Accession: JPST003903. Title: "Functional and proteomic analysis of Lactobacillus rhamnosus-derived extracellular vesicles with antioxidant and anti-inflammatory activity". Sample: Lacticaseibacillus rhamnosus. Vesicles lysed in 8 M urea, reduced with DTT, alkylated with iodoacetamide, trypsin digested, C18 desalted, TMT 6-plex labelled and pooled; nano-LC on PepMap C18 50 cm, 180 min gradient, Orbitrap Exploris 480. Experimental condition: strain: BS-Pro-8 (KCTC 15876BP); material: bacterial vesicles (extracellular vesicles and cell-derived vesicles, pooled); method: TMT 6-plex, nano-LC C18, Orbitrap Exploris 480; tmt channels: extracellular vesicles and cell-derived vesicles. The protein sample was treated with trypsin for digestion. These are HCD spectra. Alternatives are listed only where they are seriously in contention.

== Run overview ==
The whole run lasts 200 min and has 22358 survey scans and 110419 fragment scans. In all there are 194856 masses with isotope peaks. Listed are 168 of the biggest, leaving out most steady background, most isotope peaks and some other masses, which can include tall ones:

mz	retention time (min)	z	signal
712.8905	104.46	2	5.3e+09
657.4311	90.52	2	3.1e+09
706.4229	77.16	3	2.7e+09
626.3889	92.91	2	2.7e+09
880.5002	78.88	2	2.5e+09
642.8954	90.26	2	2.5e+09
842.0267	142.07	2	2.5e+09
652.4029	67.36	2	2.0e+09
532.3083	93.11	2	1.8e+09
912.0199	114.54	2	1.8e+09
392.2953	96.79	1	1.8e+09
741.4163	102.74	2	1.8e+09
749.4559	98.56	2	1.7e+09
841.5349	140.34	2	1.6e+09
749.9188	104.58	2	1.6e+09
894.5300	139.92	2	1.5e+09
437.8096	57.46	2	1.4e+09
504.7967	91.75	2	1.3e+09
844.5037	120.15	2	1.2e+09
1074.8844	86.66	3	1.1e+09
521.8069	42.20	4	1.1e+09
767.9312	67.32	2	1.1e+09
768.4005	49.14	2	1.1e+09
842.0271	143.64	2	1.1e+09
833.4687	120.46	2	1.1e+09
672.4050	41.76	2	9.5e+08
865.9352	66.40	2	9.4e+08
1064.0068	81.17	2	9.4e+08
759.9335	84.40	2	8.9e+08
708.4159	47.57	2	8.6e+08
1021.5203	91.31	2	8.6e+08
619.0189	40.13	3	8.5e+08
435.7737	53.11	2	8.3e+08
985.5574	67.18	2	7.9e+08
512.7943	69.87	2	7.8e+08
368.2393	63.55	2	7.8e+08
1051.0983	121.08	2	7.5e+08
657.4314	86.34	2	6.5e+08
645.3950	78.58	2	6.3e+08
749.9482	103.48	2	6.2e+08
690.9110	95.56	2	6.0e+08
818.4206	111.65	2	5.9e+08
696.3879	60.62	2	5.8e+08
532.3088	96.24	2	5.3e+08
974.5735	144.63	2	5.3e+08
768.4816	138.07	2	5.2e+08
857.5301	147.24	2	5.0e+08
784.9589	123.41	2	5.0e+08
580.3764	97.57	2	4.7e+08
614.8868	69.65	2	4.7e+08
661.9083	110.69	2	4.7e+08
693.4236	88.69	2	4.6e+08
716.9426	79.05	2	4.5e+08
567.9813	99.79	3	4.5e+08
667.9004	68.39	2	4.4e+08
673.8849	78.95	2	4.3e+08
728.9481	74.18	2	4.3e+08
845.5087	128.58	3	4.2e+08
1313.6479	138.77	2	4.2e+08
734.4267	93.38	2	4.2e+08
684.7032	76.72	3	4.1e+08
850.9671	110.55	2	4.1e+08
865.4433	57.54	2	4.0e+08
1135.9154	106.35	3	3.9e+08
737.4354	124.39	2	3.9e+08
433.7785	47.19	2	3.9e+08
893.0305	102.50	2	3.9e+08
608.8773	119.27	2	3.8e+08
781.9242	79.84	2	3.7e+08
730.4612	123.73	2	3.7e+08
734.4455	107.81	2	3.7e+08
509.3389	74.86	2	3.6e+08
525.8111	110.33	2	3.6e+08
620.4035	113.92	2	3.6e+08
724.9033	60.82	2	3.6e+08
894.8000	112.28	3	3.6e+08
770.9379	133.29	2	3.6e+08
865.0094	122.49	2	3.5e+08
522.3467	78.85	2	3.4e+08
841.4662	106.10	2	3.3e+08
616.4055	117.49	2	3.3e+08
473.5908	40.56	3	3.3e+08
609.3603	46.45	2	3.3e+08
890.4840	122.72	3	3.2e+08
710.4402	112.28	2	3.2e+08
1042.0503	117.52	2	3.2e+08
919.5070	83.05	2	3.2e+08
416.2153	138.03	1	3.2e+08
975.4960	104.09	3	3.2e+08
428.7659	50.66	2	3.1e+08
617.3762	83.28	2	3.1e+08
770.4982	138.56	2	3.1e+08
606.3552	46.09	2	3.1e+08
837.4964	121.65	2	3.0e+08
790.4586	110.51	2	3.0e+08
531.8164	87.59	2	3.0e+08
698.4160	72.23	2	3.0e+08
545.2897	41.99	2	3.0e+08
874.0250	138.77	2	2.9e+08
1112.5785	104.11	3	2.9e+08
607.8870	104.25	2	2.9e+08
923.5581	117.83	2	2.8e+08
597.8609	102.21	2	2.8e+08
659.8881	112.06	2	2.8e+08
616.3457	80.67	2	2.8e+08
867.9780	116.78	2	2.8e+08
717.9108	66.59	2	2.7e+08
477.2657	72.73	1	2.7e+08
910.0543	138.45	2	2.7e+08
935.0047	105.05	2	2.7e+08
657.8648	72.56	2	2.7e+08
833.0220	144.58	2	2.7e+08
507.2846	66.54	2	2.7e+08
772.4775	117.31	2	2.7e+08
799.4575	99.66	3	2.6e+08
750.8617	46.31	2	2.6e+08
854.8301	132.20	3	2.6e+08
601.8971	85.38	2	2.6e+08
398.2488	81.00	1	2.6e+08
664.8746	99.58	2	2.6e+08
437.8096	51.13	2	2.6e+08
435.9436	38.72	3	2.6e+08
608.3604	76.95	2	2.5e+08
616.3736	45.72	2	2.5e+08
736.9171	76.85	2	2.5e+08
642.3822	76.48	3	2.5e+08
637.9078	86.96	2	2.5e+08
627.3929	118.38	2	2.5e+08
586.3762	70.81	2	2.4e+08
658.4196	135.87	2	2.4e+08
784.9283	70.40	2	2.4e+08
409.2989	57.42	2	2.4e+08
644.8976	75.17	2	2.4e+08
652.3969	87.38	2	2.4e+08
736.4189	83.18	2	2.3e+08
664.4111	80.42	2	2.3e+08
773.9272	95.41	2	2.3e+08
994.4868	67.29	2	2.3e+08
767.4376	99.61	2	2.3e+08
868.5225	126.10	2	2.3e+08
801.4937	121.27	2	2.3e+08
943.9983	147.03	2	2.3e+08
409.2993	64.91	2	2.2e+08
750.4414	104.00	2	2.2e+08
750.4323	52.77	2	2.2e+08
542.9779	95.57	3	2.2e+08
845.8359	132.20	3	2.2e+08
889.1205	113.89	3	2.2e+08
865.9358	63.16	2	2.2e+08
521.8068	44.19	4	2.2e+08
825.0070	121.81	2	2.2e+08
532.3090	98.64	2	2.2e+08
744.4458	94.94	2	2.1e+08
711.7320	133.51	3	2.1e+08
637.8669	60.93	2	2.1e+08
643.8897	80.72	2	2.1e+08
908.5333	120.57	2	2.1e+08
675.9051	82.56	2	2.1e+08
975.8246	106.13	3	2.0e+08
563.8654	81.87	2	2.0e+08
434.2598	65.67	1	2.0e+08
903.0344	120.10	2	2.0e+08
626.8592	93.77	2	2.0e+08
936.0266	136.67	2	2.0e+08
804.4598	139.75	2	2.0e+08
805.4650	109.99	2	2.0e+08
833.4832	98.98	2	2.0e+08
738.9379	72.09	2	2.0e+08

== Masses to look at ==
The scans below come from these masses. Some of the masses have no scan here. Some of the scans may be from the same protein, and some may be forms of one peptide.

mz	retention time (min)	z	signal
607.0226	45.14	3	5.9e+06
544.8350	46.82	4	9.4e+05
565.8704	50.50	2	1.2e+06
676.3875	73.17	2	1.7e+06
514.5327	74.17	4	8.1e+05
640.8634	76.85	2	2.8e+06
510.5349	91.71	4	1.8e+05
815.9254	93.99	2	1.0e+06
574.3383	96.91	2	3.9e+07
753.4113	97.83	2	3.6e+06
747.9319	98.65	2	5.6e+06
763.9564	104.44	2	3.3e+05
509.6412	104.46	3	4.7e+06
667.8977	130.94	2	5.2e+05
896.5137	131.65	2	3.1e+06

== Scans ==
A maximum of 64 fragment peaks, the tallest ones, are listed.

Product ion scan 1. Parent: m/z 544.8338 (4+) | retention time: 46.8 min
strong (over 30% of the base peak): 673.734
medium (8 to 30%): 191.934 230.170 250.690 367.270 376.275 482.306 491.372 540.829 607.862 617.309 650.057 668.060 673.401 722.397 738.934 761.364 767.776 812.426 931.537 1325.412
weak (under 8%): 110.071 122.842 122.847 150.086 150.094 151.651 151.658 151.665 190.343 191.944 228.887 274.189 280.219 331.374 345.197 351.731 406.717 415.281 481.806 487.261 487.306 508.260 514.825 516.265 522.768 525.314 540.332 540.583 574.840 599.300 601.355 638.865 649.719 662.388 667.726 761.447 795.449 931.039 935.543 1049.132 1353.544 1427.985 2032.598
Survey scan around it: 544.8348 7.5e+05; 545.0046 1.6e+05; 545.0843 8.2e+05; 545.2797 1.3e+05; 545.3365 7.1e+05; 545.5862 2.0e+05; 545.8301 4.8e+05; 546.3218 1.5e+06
Marked peaks: 376.275 [y1]; 367.270 [y2^2]; 481.806 [y4^2]; 574.840 [y6^2]; 638.865 [y7^2]; 795.449 [y10^2]; 415.281 [b3^2]; 514.825 [b5^2]; 607.862 [b7^2]; 722.397 [b9^2]; 540.332 [precursor-H2O^4]; 230.170 [tag ion]; 482.306 [y4^2 isotope]; 540.583 [precursor-H2O^4 isotope]
Putative IDs:
  (tmt)-K(tmt)IEAQADNDK(tmt)K(tmt) (99%)
From: Small ribosomal subunit protein uS19 (rpsS, J7M420)

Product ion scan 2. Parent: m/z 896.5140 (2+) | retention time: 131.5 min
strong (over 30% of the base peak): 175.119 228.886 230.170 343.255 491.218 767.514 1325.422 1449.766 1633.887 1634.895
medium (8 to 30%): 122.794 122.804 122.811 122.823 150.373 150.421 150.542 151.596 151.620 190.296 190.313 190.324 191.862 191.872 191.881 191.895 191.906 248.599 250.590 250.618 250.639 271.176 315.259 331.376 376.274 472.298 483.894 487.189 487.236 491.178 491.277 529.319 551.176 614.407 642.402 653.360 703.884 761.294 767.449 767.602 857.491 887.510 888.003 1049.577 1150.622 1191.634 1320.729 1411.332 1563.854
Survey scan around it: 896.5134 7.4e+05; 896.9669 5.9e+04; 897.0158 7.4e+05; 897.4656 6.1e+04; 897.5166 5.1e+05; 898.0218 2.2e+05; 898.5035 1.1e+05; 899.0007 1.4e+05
Marked peaks: 175.119 [y1]; 1049.577 [y10]; 1150.622 [y11]; 1320.729 [y13]; 1449.766 [y14]; 343.255 [b1]; 472.298 [b2]; 529.319 [b3]; 642.402 [b4]; 857.491 [b7]; 271.176 [y2-NH3]; 315.259 [a1]; 614.407 [a4]; 887.510 [precursor-H2O^2]; 888.003 [precursor-NH3^2]; 230.170 [tag ion]
Putative IDs:
  (tmt)-IEGLTGGYGNLTVLR (99%)
From: Multidrug ABC transporter ATP-binding protein (BWR10_08415, A0AAX0K0U1)

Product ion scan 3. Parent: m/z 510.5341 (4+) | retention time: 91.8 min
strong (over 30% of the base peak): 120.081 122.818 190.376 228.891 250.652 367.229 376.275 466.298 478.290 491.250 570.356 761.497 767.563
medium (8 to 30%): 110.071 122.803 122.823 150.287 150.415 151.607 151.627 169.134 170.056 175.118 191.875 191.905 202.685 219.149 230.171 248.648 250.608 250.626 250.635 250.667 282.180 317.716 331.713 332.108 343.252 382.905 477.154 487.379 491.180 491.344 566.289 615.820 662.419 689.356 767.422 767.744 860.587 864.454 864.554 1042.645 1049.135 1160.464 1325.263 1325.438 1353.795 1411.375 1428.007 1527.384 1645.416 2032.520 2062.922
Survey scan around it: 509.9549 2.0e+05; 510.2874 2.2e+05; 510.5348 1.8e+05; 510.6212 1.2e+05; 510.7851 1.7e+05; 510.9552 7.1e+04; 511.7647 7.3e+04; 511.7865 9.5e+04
Marked peaks: 376.275 [y1]; 570.356 [y3]; 566.289 [y8^2]; 615.820 [y9^2]; 689.356 [y10^2]; 367.229 [b1]; 466.298 [b2]; 282.180 [b3^2]; 662.419 [b4]; 331.713 [b4^2]; 332.108 [SED internal]; 110.071 [imm H]; 120.081 [imm F]; 230.171 [tag ion]
Putative IDs:
  (tmt)-HVPVFVSEDMVGHK(tmt) (99%)
From: Small ribosomal subunit protein uS19 (rpsS, J7M420)

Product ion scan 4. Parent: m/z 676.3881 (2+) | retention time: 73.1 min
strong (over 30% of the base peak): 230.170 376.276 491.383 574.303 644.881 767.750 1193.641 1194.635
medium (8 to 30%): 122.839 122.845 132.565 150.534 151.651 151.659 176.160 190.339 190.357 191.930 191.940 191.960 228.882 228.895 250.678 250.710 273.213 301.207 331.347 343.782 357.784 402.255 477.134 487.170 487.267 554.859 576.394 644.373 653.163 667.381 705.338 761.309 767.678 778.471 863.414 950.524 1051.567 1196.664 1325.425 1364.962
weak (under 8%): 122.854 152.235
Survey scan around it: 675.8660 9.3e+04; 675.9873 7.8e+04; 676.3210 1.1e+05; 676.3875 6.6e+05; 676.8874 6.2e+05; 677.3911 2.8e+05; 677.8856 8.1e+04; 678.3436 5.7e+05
Marked peaks: 376.276 [y1]; 576.394 [y3]; 778.471 [y5]; 950.524 [y7]; 1051.567 [y8]; 301.207 [b1]; 402.255 [b2]; 574.303 [b4]; 705.338 [b5]; 863.414 [b7]; 273.213 [a1]; 667.381 [precursor-H2O^2]; 230.170 [tag ion]
Putative IDs:
  (tmt)-ATGDMASLK(tmt) (99%)
From: Multidrug ABC transporter ATP-binding protein (BWR10_08415, A0AAX0K0U1)

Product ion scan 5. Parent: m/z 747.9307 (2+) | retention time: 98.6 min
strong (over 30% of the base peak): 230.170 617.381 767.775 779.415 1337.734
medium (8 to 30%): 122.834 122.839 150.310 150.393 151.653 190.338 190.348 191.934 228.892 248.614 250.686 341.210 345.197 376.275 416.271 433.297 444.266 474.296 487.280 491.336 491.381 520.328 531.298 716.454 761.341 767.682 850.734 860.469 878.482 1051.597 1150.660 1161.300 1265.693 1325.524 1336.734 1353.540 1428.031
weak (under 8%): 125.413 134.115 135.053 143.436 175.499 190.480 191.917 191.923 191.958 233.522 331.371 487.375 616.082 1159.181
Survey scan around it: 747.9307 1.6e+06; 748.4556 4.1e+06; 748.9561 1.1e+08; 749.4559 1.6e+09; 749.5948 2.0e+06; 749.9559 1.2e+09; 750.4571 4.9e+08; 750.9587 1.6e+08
Marked peaks: 376.275 [y1]; 433.297 [y2]; 520.328 [y3]; 617.381 [y4]; 716.454 [y5]; 1051.597 [y8]; 1150.660 [y9]; 345.197 [b1]; 444.266 [b2]; 531.298 [b3]; 779.415 [b5]; 878.482 [b6]; 860.469 [b6-H2O]; 416.271 [a2]; 230.170 [tag ion]
Putative IDs:
  (tmt)-DVSFTVPSGK(tmt) (99%)
From: Multidrug ABC transporter ATP-binding protein (BWR10_08415, A0AAX0K0U1)

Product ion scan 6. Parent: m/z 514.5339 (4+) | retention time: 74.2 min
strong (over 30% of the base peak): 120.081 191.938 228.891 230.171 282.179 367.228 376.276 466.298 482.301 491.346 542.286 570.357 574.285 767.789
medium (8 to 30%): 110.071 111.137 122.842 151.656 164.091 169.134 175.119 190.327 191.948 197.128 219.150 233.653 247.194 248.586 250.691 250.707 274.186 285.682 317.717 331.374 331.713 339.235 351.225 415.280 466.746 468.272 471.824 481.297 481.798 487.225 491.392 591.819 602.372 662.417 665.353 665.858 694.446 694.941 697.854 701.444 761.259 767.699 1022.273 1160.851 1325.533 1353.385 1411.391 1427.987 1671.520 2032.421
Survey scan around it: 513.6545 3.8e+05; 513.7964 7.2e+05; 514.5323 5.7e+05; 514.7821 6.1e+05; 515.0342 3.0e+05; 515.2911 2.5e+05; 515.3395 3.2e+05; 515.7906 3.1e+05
Relative to scan 3, this peptide measures about 16.00 Da heavier. Shared peaks include that scan's b1, b2, b3^2, b4, b4^2, y1 and y3. Moved by the same mass, divided by the ion's charge: scan 3's y8^2 to 574.285.
Marked peaks: 376.276 [y1]; 570.357 [y3]; 285.682 [y3^2]; 574.285 [y8^2]; 367.228 [b1]; 466.298 [b2]; 233.653 [b2^2]; 282.179 [b3^2]; 662.417 [b4]; 331.713 [b4^2]; 542.286 [y8-CH4SO^2]; 339.235 [a1]; 110.071 [imm H]; 120.081 [imm F]; 230.171 [tag ion]
Putative IDs:
  (tmt)-HVPVFVSEDM(ox)VGHK(tmt) (99%)
From: Small ribosomal subunit protein uS19 (rpsS, J7M420)

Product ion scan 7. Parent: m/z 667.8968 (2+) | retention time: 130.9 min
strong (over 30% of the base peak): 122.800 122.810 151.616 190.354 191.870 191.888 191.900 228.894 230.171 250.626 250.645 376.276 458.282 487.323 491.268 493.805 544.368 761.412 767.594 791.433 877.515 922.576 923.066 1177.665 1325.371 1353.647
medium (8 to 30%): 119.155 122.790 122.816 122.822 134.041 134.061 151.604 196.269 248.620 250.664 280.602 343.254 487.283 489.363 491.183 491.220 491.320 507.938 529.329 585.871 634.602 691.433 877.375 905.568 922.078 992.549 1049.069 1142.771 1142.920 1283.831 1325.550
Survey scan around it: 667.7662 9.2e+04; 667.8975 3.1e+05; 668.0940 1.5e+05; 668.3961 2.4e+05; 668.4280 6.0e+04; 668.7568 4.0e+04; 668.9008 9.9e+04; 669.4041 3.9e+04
Marked peaks: 376.276 [y1]; 544.368 [y3]; 691.433 [y4]; 877.515 [y5]; 992.549 [y6]; 343.254 [b1]; 458.282 [b2]; 791.433 [b4]; 230.171 [tag ion]
Putative IDs:
  (tmt)-LDWFPAK(tmt) (98%)
From: Multidrug ABC transporter ATP-binding protein (BWR10_08415, A0AAX0K0U1)

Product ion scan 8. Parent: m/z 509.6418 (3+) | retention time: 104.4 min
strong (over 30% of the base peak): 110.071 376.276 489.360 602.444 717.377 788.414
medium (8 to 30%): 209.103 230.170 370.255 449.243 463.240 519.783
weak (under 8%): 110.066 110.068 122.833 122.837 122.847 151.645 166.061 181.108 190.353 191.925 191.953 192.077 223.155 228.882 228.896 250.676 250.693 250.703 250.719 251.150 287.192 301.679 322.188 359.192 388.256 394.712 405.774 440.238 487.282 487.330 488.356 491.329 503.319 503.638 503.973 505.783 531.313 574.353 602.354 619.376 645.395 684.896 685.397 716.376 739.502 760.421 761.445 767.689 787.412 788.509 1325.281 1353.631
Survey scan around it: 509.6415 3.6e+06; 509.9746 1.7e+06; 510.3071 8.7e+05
Marked peaks: 376.276 [y1]; 489.360 [y2]; 602.444 [y3]; 739.502 [y4]; 370.255 [y4^2]; 405.774 [y5^2]; 287.192 [b1]; 531.313 [b3]; 602.354 [b4]; 717.377 [b5]; 788.414 [b6]; 463.240 [b7^2]; 519.783 [b8^2]; 503.319 [a3]; 574.353 [a4]; 760.421 [a6]; 503.638 [precursor-H2O^3]; 181.108 [AH-CO internal]; 209.103 [AH internal]; 223.155 [HL-CO internal]; 251.150 [HL internal]; 322.188 [AHL internal]; 110.071 [imm H]; 230.170 [tag ion]; 503.973 [precursor-H2O^3 isotope]
Putative IDs:
  (tmt)-GPFADAHLLK(tmt) (99%)
From: Small ribosomal subunit protein uS19 (rpsS, J7M420)

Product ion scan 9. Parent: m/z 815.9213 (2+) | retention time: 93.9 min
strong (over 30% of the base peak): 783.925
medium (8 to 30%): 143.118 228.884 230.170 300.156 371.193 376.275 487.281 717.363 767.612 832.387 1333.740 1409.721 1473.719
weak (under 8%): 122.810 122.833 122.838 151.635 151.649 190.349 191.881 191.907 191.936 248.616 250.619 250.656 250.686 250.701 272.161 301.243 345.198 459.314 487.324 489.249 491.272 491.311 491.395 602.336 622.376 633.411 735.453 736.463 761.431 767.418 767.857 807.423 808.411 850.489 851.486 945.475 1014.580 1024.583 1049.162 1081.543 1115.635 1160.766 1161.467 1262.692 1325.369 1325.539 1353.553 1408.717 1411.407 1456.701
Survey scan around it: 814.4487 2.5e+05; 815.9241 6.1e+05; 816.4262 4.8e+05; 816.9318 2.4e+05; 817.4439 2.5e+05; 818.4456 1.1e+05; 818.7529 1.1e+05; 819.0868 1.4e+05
Marked peaks: 376.275 [y1]; 345.198 [b1]; 489.249 [b3]; 602.336 [b4]; 717.363 [b5]; 832.387 [b6]; 945.475 [b7]; 459.314 [y2-CH4SO]; 622.376 [y3-CH4SO]; 850.489 [y5-CH4SO]; 783.925 [precursor-CH4SO^2]; 230.170 [tag ion]
Putative IDs:
  (tmt)-DGSLDDIYM(ox)K(tmt) (85%)
From: Multidrug ABC transporter ATP-binding protein (BWR10_08415, A0AAX0K0U1)

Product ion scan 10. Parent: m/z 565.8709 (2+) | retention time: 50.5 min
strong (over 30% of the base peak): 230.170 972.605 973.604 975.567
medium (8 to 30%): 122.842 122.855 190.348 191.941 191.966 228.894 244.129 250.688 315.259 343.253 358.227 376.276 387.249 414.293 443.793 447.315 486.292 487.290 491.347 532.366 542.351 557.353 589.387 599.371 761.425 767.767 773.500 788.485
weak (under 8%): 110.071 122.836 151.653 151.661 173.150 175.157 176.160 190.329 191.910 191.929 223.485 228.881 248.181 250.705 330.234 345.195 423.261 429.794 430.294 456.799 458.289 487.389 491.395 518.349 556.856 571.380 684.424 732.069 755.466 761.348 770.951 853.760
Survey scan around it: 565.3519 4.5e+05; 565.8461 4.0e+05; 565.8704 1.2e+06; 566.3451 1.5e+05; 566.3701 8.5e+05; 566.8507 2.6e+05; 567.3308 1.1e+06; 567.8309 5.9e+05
Marked peaks: 376.276 [y1]; 447.315 [y2]; 518.349 [y3]; 589.387 [y4]; 788.485 [y6]; 343.253 [b1]; 414.293 [b2]; 542.351 [b3]; 684.424 [b5]; 755.466 [b6]; 571.380 [y4-H2O]; 315.259 [a1]; 556.856 [precursor-H2O^2]; 557.353 [precursor-NH3^2]; 230.170 [tag ion]
Putative IDs:
  (tmt)-LAQAAAK(tmt) (99%)
From: Alpha/beta hydrolase (CYJ91_09620, A0AAP8J0M3)

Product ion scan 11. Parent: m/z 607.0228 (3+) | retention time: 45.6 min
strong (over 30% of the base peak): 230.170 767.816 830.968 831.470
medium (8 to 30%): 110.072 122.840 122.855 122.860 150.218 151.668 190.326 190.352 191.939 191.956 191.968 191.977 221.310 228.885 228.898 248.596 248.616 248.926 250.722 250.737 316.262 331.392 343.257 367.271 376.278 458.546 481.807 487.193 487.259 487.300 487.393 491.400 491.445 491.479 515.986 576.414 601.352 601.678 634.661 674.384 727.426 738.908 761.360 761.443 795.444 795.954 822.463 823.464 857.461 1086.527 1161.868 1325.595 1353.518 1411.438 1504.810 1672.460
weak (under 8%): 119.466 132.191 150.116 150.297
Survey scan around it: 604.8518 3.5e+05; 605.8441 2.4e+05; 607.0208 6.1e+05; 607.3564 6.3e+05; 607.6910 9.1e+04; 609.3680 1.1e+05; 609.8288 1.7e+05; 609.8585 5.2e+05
Against scan 1, this peptide measures about 357.26 Da lighter. The peaks in common include that scan's y1, y2^2 and y4^2.
Marked peaks: 376.278 [y1]; 367.271 [y2^2]; 481.807 [y4^2]; 674.384 [y8^2]; 738.908 [y9^2]; 343.257 [b1]; 857.461 [b6]; 1086.527 [b8]; 601.352 [precursor-NH3^3]; 230.170 [tag ion]
Putative IDs:
  (tmt)-IEAQADNDK(tmt)K(tmt) (90%)
From: Small ribosomal subunit protein uS19 (rpsS, J7M420)

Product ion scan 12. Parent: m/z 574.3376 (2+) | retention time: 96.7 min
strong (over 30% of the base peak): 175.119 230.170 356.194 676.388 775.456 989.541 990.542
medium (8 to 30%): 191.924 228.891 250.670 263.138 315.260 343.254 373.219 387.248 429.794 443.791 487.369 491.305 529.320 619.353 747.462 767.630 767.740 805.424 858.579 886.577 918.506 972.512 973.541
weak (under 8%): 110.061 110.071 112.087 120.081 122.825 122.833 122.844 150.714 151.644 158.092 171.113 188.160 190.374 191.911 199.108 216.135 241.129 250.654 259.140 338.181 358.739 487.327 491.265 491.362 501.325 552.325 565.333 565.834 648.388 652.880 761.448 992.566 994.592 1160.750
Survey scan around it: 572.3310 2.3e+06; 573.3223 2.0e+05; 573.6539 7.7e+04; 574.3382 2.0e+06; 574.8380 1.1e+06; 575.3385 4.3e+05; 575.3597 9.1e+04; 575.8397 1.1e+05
Marked peaks: 175.119 [y1]; 373.219 [y3]; 619.353 [y5]; 805.424 [y7]; 343.254 [b1]; 529.320 [b3]; 676.388 [b4]; 775.456 [b5]; 158.092 [y1-NH3]; 259.140 [y2-NH3]; 356.194 [y3-NH3]; 315.260 [a1]; 501.325 [a3]; 648.388 [a4]; 747.462 [a5]; 565.333 [precursor-H2O^2]; 112.087 [imm R-NH3]; 120.081 [imm F]; 230.170 [tag ion]; 565.834 [precursor-H2O^2 isotope]
Putative IDs:
  (tmt)-LGEFVPTR (98%)
From: Small ribosomal subunit protein uS19 (rpsS, J7M420)

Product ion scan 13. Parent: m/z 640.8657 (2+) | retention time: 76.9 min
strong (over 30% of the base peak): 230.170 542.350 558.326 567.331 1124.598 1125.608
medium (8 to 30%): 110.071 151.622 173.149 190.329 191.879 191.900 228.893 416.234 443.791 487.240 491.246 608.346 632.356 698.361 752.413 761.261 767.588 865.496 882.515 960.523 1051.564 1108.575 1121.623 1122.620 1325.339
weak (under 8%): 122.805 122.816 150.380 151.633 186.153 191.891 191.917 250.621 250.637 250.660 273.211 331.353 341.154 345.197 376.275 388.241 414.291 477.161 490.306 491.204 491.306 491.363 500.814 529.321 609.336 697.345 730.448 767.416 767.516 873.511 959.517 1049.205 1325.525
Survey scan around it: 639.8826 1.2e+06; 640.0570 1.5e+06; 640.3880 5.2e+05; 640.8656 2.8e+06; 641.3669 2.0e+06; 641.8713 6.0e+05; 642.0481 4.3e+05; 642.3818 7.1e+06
Marked peaks: nothing assigned
Putative IDs: unidentified

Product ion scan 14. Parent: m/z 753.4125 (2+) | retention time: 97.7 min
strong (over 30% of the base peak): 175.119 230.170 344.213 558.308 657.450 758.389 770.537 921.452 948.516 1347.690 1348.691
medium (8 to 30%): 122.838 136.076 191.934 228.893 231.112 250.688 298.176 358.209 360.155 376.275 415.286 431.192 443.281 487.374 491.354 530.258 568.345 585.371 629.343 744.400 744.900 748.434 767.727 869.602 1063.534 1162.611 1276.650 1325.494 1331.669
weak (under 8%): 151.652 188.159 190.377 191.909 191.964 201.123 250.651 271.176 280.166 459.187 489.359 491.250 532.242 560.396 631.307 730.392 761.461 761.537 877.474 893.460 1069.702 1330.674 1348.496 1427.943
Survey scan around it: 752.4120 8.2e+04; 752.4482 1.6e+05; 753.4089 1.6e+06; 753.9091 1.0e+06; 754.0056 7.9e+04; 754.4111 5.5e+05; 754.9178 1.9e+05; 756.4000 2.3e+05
Marked peaks: 175.119 [y1]; 585.371 [y5]; 748.434 [y6]; 877.474 [y7]; 948.516 [y8]; 1063.534 [y9]; 1162.611 [y10]; 344.213 [b1]; 443.281 [b2]; 558.308 [b3]; 629.343 [b4]; 758.389 [b5]; 921.452 [b6]; 271.176 [y2-NH3]; 358.209 [y3-NH3]; 568.345 [y5-NH3]; 415.286 [a2]; 730.392 [a5]; 893.460 [a6]; 744.400 [precursor-H2O^2]; 744.900 [precursor-NH3^2]; 201.123 [LS internal]; 280.166 [PLS-H2O internal]; 298.176 [PLS internal]; 136.076 [imm Y]; 230.170 [tag ion]
Putative IDs:
  (tmt)-NVDAEYPLSIR (99%)
From: ABC transporter ATP-binding protein (BWR10_01395, A0A2A5L544)

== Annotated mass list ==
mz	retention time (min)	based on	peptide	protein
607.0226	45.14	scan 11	(tmt)-IEAQADNDK(tmt)K(tmt)	rpsS
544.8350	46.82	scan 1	(tmt)-K(tmt)IEAQADNDK(tmt)K(tmt)	rpsS
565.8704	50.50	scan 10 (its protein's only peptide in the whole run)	(tmt)-LAQAAAK(tmt)	Alpha/beta hydrolase (A0AAP8J0M3) (rests on one peptide)
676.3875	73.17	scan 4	(tmt)-ATGDMASLK(tmt)	Multidrug ABC transporter ATP-binding protein (A0AAX0K0U1)
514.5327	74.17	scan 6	(tmt)-HVPVFVSEDM(ox)VGHK(tmt)	rpsS
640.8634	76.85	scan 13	unlabelled	-
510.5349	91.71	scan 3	(tmt)-HVPVFVSEDMVGHK(tmt)	rpsS
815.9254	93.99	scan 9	(tmt)-DGSLDDIYM(ox)K(tmt)	Multidrug ABC transporter ATP-binding protein (A0AAX0K0U1)
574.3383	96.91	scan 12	(tmt)-LGEFVPTR	rpsS
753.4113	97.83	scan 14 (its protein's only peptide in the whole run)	(tmt)-NVDAEYPLSIR	ABC transporter ATP-binding protein (A0A2A5L544) (rests on one peptide)
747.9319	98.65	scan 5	(tmt)-DVSFTVPSGK(tmt)	Multidrug ABC transporter ATP-binding protein (A0AAX0K0U1)
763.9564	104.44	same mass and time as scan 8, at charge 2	(tmt)-GPFADAHLLK(tmt)	rpsS
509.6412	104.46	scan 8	(tmt)-GPFADAHLLK(tmt)	rpsS
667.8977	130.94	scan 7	(tmt)-LDWFPAK(tmt)	Multidrug ABC transporter ATP-binding protein (A0AAX0K0U1)
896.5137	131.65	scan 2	(tmt)-IEGLTGGYGNLTVLR	Multidrug ABC transporter ATP-binding protein (A0AAX0K0U1)

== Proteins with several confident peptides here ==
- Scans 1, 3, 6, 8, 11 and 12: 5 peptides of Small ribosomal subunit protein uS19 (rpsS, J7M420). These scans cover residues 8-28 and 57-78 of its 93 residues.
- Scans 2, 4, 5, 7 and 9: 5 peptides of Multidrug ABC transporter ATP-binding protein (BWR10_08415, A0AAX0K0U1). These scans cover residues 5-29, 127-133, 213-221 and 228-237 of its 243 residues.